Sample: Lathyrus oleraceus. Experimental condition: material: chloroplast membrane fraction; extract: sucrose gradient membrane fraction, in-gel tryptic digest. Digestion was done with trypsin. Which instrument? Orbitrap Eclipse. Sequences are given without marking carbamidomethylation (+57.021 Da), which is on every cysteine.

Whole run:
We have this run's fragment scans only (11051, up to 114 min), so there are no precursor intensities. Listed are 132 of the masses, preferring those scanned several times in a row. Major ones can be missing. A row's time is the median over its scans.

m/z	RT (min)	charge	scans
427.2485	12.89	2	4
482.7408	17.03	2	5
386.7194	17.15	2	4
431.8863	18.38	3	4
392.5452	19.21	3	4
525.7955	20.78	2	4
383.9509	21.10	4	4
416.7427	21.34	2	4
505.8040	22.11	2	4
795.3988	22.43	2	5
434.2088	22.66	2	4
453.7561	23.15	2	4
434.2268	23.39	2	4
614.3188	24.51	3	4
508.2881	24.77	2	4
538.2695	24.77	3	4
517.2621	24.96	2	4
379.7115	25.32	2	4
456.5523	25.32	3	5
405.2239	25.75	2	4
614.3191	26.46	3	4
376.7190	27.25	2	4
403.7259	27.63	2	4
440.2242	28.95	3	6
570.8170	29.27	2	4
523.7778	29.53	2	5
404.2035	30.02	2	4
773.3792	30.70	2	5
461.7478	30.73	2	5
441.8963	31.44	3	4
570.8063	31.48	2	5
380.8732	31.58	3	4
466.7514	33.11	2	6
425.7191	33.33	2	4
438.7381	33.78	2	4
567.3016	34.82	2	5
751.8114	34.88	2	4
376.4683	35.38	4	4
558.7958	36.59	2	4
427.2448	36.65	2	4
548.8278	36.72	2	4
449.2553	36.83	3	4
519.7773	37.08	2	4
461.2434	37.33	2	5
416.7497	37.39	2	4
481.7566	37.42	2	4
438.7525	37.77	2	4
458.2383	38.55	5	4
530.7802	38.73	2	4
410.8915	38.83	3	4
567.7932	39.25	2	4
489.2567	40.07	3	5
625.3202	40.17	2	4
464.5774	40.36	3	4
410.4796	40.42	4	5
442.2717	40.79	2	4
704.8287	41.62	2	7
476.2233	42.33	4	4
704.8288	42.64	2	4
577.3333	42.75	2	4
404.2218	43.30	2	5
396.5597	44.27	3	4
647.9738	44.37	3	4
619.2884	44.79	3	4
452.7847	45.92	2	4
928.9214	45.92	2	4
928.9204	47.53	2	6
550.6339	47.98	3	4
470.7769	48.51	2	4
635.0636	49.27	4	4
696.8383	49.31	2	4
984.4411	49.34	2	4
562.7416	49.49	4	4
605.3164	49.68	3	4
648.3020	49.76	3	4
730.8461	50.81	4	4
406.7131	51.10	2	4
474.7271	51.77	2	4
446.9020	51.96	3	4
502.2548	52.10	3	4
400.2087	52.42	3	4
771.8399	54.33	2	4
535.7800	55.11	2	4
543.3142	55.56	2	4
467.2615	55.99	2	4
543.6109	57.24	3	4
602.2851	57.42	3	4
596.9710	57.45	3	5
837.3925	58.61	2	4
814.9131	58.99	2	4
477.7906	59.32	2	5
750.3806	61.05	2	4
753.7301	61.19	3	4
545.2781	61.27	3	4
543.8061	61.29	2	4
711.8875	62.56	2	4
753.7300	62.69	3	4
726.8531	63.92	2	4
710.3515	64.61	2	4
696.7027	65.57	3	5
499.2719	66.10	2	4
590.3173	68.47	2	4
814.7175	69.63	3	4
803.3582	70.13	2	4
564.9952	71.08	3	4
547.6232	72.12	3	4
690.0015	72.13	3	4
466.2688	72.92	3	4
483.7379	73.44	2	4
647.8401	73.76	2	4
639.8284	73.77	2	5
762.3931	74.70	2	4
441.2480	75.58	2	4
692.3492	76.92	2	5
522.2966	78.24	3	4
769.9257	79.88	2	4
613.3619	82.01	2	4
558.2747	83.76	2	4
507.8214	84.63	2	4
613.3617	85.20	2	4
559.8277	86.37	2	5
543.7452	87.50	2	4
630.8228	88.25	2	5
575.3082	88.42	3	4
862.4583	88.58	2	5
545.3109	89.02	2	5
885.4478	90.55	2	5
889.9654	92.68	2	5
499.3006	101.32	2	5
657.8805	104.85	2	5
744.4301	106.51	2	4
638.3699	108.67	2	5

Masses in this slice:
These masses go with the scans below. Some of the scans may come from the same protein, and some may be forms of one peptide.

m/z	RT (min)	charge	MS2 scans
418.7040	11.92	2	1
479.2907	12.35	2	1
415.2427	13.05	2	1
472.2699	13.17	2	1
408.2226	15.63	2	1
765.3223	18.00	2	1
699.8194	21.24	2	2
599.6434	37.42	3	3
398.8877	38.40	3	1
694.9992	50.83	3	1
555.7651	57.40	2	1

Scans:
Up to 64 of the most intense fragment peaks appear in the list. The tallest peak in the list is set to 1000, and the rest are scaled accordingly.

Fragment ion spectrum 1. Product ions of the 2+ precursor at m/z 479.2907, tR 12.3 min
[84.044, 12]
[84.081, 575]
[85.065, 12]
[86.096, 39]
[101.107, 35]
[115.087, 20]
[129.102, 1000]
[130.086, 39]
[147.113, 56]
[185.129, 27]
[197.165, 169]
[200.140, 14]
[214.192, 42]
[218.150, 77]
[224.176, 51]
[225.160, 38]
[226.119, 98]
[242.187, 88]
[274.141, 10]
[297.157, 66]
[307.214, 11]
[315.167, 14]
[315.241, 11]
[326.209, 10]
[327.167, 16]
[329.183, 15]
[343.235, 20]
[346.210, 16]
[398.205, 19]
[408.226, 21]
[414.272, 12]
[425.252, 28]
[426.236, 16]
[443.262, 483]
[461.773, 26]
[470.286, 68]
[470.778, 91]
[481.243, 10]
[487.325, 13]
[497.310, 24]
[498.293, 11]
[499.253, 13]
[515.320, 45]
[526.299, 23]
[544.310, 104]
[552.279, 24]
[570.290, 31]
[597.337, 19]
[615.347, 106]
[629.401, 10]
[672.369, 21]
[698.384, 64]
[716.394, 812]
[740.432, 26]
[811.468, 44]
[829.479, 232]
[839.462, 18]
Putative IDs:
1. KITATPQAK [very strong]
Annotation: 147.113 (y1); 218.150 (y2); 346.210 (y3); 443.262 (y4); 544.310 (y5); 615.347 (y6); 716.394 (y7); 829.479 (y8); 242.187 (b2); 343.235 (b3); 414.272 (b4); 515.320 (b5); 740.432 (b7); 811.468 (b8); 129.102 (y1-H2O); 130.086 (y1-NH3); 200.140 (y2-H2O); 329.183 (y3-NH3); 425.252 (y4-H2O); 426.236 (y4-NH3); 526.299 (y5-H2O); 597.337 (y6-H2O); 698.384 (y7-H2O); 224.176 (b2-H2O); 225.160 (b2-NH3); 326.209 (b3-NH3); 497.310 (b5-H2O); 498.293 (b5-NH3); 101.107 (a1); 214.192 (a2); 315.241 (a3); 487.325 (a5); 470.286 (precursor-H2O^2+); 470.778 (precursor-NH3^2+); 226.119 (int(PQ)); 274.141 (int(TAT)); 297.157 (int(PQA)); 327.167 (int(TPQ)); 398.205 (int(ATPQ)); 84.044 (Imm-Q-NH3); 84.081 (Imm-K-NH3); 86.096 (Imm-L/I)

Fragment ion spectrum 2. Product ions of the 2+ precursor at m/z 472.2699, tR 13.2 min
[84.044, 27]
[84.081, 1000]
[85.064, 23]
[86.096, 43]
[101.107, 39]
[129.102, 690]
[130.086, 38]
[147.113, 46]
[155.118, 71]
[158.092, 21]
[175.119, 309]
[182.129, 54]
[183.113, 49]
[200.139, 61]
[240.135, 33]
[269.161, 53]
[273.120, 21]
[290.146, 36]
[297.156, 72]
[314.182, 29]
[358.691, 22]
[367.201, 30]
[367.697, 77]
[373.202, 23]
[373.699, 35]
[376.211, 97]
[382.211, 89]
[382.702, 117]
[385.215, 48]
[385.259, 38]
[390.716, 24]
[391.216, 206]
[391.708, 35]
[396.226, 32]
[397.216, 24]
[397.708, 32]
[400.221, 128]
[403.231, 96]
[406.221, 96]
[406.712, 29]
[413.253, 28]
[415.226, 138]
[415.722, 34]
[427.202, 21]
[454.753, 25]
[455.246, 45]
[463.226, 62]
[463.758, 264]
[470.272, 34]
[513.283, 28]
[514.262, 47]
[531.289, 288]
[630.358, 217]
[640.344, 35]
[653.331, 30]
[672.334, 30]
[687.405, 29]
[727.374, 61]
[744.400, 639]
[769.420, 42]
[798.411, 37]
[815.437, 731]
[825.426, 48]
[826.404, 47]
Putative IDs:
1. KANVQLDR [very strong]
Annotation: 175.119 (y1); 290.146 (y2); 403.231 (y3); 531.289 (y4); 630.358 (y5); 744.400 (y6); 815.437 (y7); 200.139 (b2); 314.182 (b3); 413.253 (b4); 769.420 (b7); 385.215 (b7^2+); 158.092 (y1-NH3); 273.120 (y2-NH3); 513.283 (y4-H2O); 514.262 (y4-NH3); 727.374 (y6-NH3); 798.411 (y7-NH3); 182.129 (b2-H2O); 183.113 (b2-NH3); 297.156 (b3-NH3); 396.226 (b4-NH3); 376.211 (b7-H2O^2+); 101.107 (a1); 385.259 (a4); 463.758 (precursor-NH3^2+); 84.044 (Imm-Q-NH3); 84.081 (Imm-K-NH3); 86.096 (Imm-L/I)

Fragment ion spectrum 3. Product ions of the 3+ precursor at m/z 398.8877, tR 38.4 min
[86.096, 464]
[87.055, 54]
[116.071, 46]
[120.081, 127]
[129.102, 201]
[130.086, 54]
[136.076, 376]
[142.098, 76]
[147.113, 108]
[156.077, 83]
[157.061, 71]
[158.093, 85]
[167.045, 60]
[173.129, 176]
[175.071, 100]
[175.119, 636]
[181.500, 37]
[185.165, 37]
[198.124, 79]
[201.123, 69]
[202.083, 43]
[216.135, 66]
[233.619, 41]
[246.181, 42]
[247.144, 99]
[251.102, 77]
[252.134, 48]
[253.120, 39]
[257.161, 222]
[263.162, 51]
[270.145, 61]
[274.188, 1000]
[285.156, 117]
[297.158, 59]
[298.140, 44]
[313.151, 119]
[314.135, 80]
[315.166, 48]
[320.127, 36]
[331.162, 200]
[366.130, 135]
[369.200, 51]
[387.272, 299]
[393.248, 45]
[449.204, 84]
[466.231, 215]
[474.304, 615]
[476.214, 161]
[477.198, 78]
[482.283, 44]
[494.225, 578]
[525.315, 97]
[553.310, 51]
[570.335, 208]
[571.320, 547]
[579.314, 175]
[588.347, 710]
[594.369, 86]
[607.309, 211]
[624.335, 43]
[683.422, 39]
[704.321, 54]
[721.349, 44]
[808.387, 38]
Putative IDs:
1. KSDYINSIVR [very strong]
Annotation: 175.119 (y1); 274.188 (y2); 387.272 (y3); 474.304 (y4); 588.347 (y5); 216.135 (b2); 331.162 (b3); 494.225 (b4); 607.309 (b5); 721.349 (b6); 808.387 (b7); 158.093 (y1-NH3); 257.161 (y2-NH3); 570.335 (y5-H2O); 571.320 (y5-NH3); 683.422 (y6-H2O); 198.124 (b2-H2O); 313.151 (b3-H2O); 314.135 (b3-NH3); 476.214 (b4-H2O); 477.198 (b4-NH3); 704.321 (b6-NH3); 466.231 (a4); 579.314 (a5); 173.129 (int(SI-CO)); 201.123 (int(SI)); 202.083 (int(NS)); 297.158 (int(INS-H2O)); 315.166 (int(INS)); 366.130 (int(SDY)); 86.096 (Imm-L/I); 87.055 (Imm-N); 136.076 (Imm-Y)

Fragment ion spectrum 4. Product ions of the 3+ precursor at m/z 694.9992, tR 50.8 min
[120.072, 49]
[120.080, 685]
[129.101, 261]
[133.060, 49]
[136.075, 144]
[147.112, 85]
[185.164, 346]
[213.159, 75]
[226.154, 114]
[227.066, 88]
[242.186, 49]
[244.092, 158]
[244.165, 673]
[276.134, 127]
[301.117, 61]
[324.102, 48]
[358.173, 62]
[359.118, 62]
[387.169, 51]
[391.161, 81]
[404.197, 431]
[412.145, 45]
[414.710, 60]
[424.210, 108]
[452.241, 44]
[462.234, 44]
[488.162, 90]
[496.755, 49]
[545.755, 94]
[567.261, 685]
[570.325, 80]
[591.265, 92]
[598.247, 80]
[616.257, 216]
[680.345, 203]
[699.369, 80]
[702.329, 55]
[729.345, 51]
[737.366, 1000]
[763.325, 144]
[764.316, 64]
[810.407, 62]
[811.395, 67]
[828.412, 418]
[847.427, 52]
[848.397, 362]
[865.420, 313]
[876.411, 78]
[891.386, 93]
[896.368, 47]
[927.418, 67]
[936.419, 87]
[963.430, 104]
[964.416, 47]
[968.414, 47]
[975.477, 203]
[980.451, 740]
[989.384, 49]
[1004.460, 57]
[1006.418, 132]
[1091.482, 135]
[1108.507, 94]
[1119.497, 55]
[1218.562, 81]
Putative IDs:
1. VLKNDEEFQDQGIYCPK [very strong]
Annotation: 147.112 (y1); 244.165 (y2); 404.197 (y3); 567.261 (y4); 680.345 (y5); 737.366 (y6); 865.420 (y7); 980.451 (y8); 1108.507 (y9); 213.159 (b2); 570.325 (b5); 699.369 (b6); 828.412 (b7); 414.710 (b7^2+); 975.477 (b8); 1218.562 (b10); 702.329 (b12^2+); 129.101 (y1-H2O); 226.154 (y2-H2O); 387.169 (y3-NH3); 848.397 (y7-NH3); 963.430 (y8-NH3); 1091.482 (y9-NH3); 545.755 (y9-H2O^2+); 927.418 (y15-NH3^2+); 810.407 (b7-H2O); 811.395 (b7-NH3); 185.164 (a2); 242.186 (int(LK)); 244.092 (int(QD)); 276.134 (int(FQ)); 301.117 (int(DQG)); 324.102 (int(YC)); 358.173 (int(KND)); 359.118 (int(NDE)); 391.161 (int(FQD)); 462.234 (int(QGIY)); 488.162 (int(NDEE)); 120.080 (Imm-F); 136.075 (Imm-Y)

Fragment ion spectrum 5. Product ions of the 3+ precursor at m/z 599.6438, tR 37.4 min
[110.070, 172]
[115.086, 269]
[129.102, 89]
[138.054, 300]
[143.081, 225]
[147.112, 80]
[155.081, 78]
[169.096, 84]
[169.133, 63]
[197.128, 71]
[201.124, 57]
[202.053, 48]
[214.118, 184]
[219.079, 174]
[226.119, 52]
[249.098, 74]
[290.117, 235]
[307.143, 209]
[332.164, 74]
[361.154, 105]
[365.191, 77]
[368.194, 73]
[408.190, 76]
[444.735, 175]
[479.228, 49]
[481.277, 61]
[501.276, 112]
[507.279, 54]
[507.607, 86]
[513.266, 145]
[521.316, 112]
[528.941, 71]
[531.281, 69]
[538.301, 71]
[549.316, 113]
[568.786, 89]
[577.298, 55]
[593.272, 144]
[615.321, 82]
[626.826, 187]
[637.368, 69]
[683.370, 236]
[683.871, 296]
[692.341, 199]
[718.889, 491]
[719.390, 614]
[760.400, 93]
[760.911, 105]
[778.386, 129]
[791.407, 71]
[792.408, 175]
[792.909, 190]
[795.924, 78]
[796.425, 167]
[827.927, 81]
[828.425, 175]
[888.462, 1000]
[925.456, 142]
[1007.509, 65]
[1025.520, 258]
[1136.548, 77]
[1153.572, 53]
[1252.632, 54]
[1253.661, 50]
Putative IDs:
1. AAAM[Oxidation]ALVQHPVVNATCK [very strong]
Annotation: 147.112 (y1); 307.143 (y2); 408.190 (y3); 479.228 (y4); 593.272 (y5); 692.341 (y6); 791.407 (y7); 888.462 (y8); 444.735 (y8^2+); 1025.520 (y9); 513.266 (y9^2+); 1153.572 (y10); 577.298 (y10^2+); 1252.632 (y11); 626.826 (y11^2+); 683.370 (y12^2+); 718.889 (y13^2+); 792.408 (y14^2+); 827.927 (y15^2+); 143.081 (b2); 214.118 (b3); 361.154 (b4); 129.102 (y1-H2O); 290.117 (y2-NH3); 1007.509 (y9-H2O); 1136.548 (y10-NH3); 568.786 (y10-NH3^2+); 795.924 (y15-CH4SO^2+); 368.194 (b5-CH4SO); 481.277 (b6-CH4SO); 115.086 (a2); 169.133 (int(PV-CO)); 197.128 (int(PV)); 219.079 (int(AM[Oxidation])); 332.164 (int(M[Oxidation]AL)); 365.191 (int(VQH)); 110.070 (Imm-H); 683.871 (y12^2+ isotope); 719.390 (y13^2+ isotope); 792.909 (y14^2+ isotope)

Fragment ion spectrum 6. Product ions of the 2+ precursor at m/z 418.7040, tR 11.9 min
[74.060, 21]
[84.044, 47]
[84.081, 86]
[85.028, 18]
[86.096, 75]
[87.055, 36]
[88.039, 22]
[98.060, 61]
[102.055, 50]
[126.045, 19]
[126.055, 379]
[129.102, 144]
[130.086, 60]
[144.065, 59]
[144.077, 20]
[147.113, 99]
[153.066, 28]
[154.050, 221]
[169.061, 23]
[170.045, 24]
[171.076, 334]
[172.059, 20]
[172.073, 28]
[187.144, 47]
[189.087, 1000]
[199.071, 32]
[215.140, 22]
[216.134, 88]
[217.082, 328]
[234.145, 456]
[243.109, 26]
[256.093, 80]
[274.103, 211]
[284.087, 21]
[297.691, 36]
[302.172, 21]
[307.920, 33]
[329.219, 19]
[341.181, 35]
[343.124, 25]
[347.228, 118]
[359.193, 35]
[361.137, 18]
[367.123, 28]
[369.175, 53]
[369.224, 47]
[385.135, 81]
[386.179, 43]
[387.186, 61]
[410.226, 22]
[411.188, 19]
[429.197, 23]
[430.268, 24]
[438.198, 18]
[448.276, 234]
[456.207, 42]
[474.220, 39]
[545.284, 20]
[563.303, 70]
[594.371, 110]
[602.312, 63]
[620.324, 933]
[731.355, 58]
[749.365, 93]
Putative IDs:
1. SEGDTLSK [very strong]
Annotation: 147.113 (y1); 234.145 (y2); 347.228 (y3); 448.276 (y4); 563.303 (y5); 620.324 (y6); 749.365 (y7); 217.082 (b2); 274.103 (b3); 129.102 (y1-H2O); 130.086 (y1-NH3); 216.134 (y2-H2O); 329.219 (y3-H2O); 430.268 (y4-H2O); 602.312 (y6-H2O); 731.355 (y7-H2O); 199.071 (b2-H2O); 256.093 (b3-H2O); 189.087 (a2); 187.144 (int(TL-CO)); 215.140 (int(TL)); 302.172 (int(TLS)); 387.186 (int(GDTL)); 74.060 (Imm-T); 84.044 (Imm-E-H2O); 84.081 (Imm-K-NH3); 86.096 (Imm-L/I); 88.039 (Imm-D); 102.055 (Imm-E)

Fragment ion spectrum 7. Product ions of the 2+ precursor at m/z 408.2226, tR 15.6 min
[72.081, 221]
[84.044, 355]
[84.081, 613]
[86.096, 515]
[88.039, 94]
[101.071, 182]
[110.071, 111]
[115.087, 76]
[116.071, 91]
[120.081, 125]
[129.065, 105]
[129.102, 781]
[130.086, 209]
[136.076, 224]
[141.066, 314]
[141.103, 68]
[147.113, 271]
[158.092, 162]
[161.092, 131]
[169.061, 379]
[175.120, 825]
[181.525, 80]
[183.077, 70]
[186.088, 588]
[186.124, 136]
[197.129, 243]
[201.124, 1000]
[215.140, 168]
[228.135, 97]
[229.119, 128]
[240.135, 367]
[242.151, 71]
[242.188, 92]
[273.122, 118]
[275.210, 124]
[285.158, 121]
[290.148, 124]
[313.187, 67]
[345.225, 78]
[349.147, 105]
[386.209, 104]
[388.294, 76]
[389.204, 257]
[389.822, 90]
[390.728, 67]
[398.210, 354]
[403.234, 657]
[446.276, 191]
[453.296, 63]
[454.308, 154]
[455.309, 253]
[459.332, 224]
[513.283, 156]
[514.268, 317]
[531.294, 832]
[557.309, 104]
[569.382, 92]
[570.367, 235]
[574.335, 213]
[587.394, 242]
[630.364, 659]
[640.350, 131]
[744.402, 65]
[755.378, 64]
Against scan 2, the neutral mass is about 128.09 Da lighter. Shared peaks include that scan's y1, y2, y3, y4, y5 and y6. Moved by the same mass: scan 2's b3 to 186.088 (b2 here), b4 to 285.158 (b3 here).
Putative IDs:
1. ANVQLDR [very strong]
Annotation: 175.120 (y1); 290.148 (y2); 403.234 (y3); 531.294 (y4); 630.364 (y5); 744.402 (y6); 186.088 (b2); 285.158 (b3); 273.122 (y2-NH3); 386.209 (y3-NH3); 513.283 (y4-H2O); 514.268 (y4-NH3); 169.061 (b2-NH3); 158.092 (a2); 72.081 (Imm-V); 84.044 (Imm-Q-NH3); 86.096 (Imm-L/I); 88.039 (Imm-D); 101.071 (Imm-Q)

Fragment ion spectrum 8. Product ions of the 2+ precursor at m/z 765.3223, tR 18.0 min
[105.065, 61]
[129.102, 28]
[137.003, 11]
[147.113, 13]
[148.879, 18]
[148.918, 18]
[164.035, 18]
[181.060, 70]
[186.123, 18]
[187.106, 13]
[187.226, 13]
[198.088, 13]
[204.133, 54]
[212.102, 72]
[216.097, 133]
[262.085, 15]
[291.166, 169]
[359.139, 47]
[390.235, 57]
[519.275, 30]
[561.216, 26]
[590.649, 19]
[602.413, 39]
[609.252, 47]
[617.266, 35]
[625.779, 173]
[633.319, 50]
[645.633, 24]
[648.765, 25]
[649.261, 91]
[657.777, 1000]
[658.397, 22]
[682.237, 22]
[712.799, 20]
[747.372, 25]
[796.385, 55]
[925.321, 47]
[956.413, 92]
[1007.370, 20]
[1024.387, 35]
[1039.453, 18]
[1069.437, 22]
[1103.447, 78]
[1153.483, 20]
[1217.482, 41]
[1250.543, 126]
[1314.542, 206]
Putative IDs:
1. SQPNM[Oxidation]CYNEVSGK [very strong]
Annotation: 147.113 (y1); 204.133 (y2); 291.166 (y3); 390.235 (y4); 519.275 (y5); 633.319 (y6); 796.385 (y7); 956.413 (y8); 1103.447 (y9); 1217.482 (y10); 609.252 (y10^2+); 1314.542 (y11); 657.777 (y11^2+); 216.097 (b2); 129.102 (y1-H2O); 186.123 (y2-H2O); 187.106 (y2-NH3); 1039.453 (y9-CH4SO); 1250.543 (y11-CH4SO); 625.779 (y11-CH4SO^2+); 648.765 (y11-H2O^2+); 649.261 (y11-NH3^2+); 712.799 (y12-H2O^2+); 198.088 (b2-H2O); 212.102 (int(PN)); 262.085 (int(NM[Oxidation])); 359.139 (int(PNM[Oxidation]))

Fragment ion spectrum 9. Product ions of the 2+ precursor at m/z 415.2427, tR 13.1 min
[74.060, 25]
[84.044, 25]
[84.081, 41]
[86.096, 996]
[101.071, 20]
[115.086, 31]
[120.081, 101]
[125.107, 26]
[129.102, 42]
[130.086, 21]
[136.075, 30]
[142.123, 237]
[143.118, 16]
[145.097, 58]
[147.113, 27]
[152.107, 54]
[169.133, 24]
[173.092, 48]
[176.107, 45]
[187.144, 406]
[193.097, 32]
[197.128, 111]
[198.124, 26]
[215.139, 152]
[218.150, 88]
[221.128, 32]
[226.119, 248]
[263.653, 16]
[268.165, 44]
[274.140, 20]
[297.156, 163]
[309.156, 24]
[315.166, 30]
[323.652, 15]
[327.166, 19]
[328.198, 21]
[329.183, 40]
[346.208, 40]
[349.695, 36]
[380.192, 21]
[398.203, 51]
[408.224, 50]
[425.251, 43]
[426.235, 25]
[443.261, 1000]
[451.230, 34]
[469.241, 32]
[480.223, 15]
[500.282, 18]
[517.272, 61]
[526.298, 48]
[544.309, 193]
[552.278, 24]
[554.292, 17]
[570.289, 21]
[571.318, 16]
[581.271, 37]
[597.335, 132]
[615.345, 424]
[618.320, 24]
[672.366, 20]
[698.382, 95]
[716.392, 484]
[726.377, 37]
Compared with scan 1, this peptide measures about 128.10 Da lighter. The peaks in common include that scan's y1, y2, y3, y4, y5, y6 and y7. Shifted by that mass: scan 1's b3 to 215.139 (b2 here).
Putative IDs:
1. ITATPQAK [very strong]
Annotation: 147.113 (y1); 218.150 (y2); 346.208 (y3); 443.261 (y4); 544.309 (y5); 615.345 (y6); 716.392 (y7); 215.139 (b2); 129.102 (y1-H2O); 130.086 (y1-NH3); 328.198 (y3-H2O); 329.183 (y3-NH3); 425.251 (y4-H2O); 426.235 (y4-NH3); 526.298 (y5-H2O); 263.653 (y5-H2O^2+); 597.335 (y6-H2O); 698.382 (y7-H2O); 349.695 (y7-H2O^2+); 197.128 (b2-H2O); 268.165 (b3-H2O); 187.144 (a2); 145.097 (int(TA-CO)); 173.092 (int(TA)); 198.124 (int(PQ-CO)); 226.119 (int(PQ)); 274.140 (int(TAT)); 297.156 (int(PQA)); 309.156 (int(TPQ-H2O)); 327.166 (int(TPQ)); 398.203 (int(ATPQ)); 74.060 (Imm-T); 84.044 (Imm-Q-NH3); 84.081 (Imm-K-NH3); 86.096 (Imm-L/I); 101.071 (Imm-Q)

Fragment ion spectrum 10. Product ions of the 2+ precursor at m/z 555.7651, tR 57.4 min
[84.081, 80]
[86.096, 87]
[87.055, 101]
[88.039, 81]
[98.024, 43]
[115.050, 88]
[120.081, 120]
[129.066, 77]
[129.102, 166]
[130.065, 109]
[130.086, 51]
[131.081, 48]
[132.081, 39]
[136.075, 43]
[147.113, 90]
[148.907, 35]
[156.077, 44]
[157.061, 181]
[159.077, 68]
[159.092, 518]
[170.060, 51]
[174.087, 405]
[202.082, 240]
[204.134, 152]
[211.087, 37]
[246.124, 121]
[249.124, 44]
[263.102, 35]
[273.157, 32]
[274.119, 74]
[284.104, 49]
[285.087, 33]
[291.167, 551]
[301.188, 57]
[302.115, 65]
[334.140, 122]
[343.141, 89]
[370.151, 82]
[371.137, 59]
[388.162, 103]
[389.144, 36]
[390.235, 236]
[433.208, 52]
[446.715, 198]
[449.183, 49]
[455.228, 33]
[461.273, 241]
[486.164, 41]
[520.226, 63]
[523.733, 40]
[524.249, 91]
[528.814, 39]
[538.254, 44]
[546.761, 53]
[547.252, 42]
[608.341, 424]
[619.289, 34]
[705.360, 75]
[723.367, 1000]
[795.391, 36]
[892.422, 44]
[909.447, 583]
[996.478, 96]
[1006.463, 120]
Putative IDs:
1. NSWDFAVSGK [very strong]
Annotation: 147.113 (y1); 204.134 (y2); 291.167 (y3); 390.235 (y4); 461.273 (y5); 608.341 (y6); 723.367 (y7); 909.447 (y8); 455.228 (y8^2+); 996.478 (y9); 202.082 (b2); 388.162 (b3); 129.102 (y1-H2O); 130.086 (y1-NH3); 273.157 (y3-H2O); 705.360 (y7-H2O); 892.422 (y8-NH3); 446.715 (y8-NH3^2+); 370.151 (b3-H2O); 371.137 (b3-NH3); 486.164 (b4-NH3); 87.055 (a1); 174.087 (a2); 546.761 (precursor-H2O^2+); 547.252 (precursor-NH3^2+); 246.124 (int(SW-CO)); 263.102 (int(DF)); 274.119 (int(SW)); 302.115 (int(WD)); 334.140 (int(DFA)); 389.144 (int(SWD)); 433.208 (int(DFAV)); 449.183 (int(WDF)); 84.081 (Imm-K-NH3); 88.039 (Imm-D); 120.081 (Imm-F); 159.092 (Imm-W)

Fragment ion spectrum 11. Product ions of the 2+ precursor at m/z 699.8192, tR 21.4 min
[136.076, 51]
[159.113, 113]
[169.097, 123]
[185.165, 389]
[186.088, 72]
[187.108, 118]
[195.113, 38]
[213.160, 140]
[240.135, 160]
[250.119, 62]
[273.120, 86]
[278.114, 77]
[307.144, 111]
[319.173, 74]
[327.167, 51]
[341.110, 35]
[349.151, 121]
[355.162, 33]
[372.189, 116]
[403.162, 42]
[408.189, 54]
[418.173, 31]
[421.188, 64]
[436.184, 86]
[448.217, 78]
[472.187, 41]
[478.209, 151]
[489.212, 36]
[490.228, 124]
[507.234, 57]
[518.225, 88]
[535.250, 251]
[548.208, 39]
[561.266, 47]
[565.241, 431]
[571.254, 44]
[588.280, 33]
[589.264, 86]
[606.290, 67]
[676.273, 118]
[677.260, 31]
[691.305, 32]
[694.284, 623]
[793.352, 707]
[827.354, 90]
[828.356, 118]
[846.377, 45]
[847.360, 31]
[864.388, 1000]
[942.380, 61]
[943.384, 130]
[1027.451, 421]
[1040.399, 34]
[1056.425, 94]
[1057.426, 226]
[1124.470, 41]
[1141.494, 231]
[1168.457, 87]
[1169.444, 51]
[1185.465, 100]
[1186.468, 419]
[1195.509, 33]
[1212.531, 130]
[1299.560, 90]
Putative IDs:
1. VSANYAVESGNCK [very strong]
Annotation: 307.144 (y2); 421.188 (y3); 478.209 (y4); 565.241 (y5); 694.284 (y6); 793.352 (y7); 864.388 (y8); 1027.451 (y9); 1141.494 (y10); 571.254 (y10^2+); 1212.531 (y11); 1299.560 (y12); 187.108 (b2); 372.189 (b4); 535.250 (b5); 606.290 (b6); 548.208 (y5-NH3); 676.273 (y6-H2O); 677.260 (y6-NH3); 846.377 (y8-H2O); 847.360 (y8-NH3); 1124.470 (y10-NH3); 1195.509 (y11-NH3); 169.097 (b2-H2O); 240.135 (b3-H2O); 355.162 (b4-NH3); 518.225 (b5-NH3); 588.280 (b6-H2O); 589.264 (b6-NH3); 159.113 (a2); 691.305 (precursor-NH3^2+); 186.088 (int(AN)); 250.119 (int(NY-CO)); 273.120 (int(SAN)); 278.114 (int(NY)); 349.151 (int(ANY)); 436.184 (int(SANY)); 448.217 (int(NYAV)); 136.076 (Imm-Y)

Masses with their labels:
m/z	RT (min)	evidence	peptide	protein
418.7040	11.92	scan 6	SEGDTLSK	Dihydrolipoamide acetyltransferase component of pyruvate dehydrogenase complex (A0A9D4WGX6)
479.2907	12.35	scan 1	KITATPQAK	Dihydrolipoamide acetyltransferase component of pyruvate dehydrogenase complex (A0A9D4WGX6)
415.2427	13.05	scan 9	ITATPQAK	Dihydrolipoamide acetyltransferase component of pyruvate dehydrogenase complex (A0A9D4WGX6)
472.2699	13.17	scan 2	KANVQLDR	Inactive ATP-dependent zinc metalloprotease FTSHI 4 (A0A9D4WMH4)
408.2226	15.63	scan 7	ANVQLDR	Inactive ATP-dependent zinc metalloprotease FTSHI 4 (A0A9D4WMH4)
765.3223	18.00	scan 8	SQPNM[Oxidation]CYNEVSGK	Inactive ATP-dependent zinc metalloprotease FTSHI 4 (A0A9D4WMH4)
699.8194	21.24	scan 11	VSANYAVESGNCK	OEP24
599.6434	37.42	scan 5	AAAM[Oxidation]ALVQHPVVNATCK	Dihydrolipoamide acetyltransferase component of pyruvate dehydrogenase complex (A0A9D4WGX6)
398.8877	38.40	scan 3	KSDYINSIVR	Inactive ATP-dependent zinc metalloprotease FTSHI 4 (A0A9D4WMH4)
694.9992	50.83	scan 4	VLKNDEEFQDQGIYCPK	Inactive ATP-dependent zinc metalloprotease FTSHI 4 (A0A9D4WMH4)
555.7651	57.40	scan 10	NSWDFAVSGK	OEP24

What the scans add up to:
- Scans 1, 5, 6 and 9: 4 peptides of Dihydrolipoamide acetyltransferase component of pyruvate dehydrogenase complex (KIW84_066128, A0A9D4WGX6). These scans cover residues 75-82, 184-192 and 318-334 of its 482 residues.
- Scans 2, 3, 4, 7 and 8: 5 peptides of Inactive ATP-dependent zinc metalloprotease FTSHI 4 (KIW84_051984, A0A9D4WMH4). These scans cover residues 95-102, 321-337, 602-614 and 619-628 of its 842 residues.
- Scans 10 and 11: 2 peptides of Outer envelope pore protein 24, chloroplastic (OEP24, O49929). These scans cover residues 111-123 and 145-154 of its 213 residues.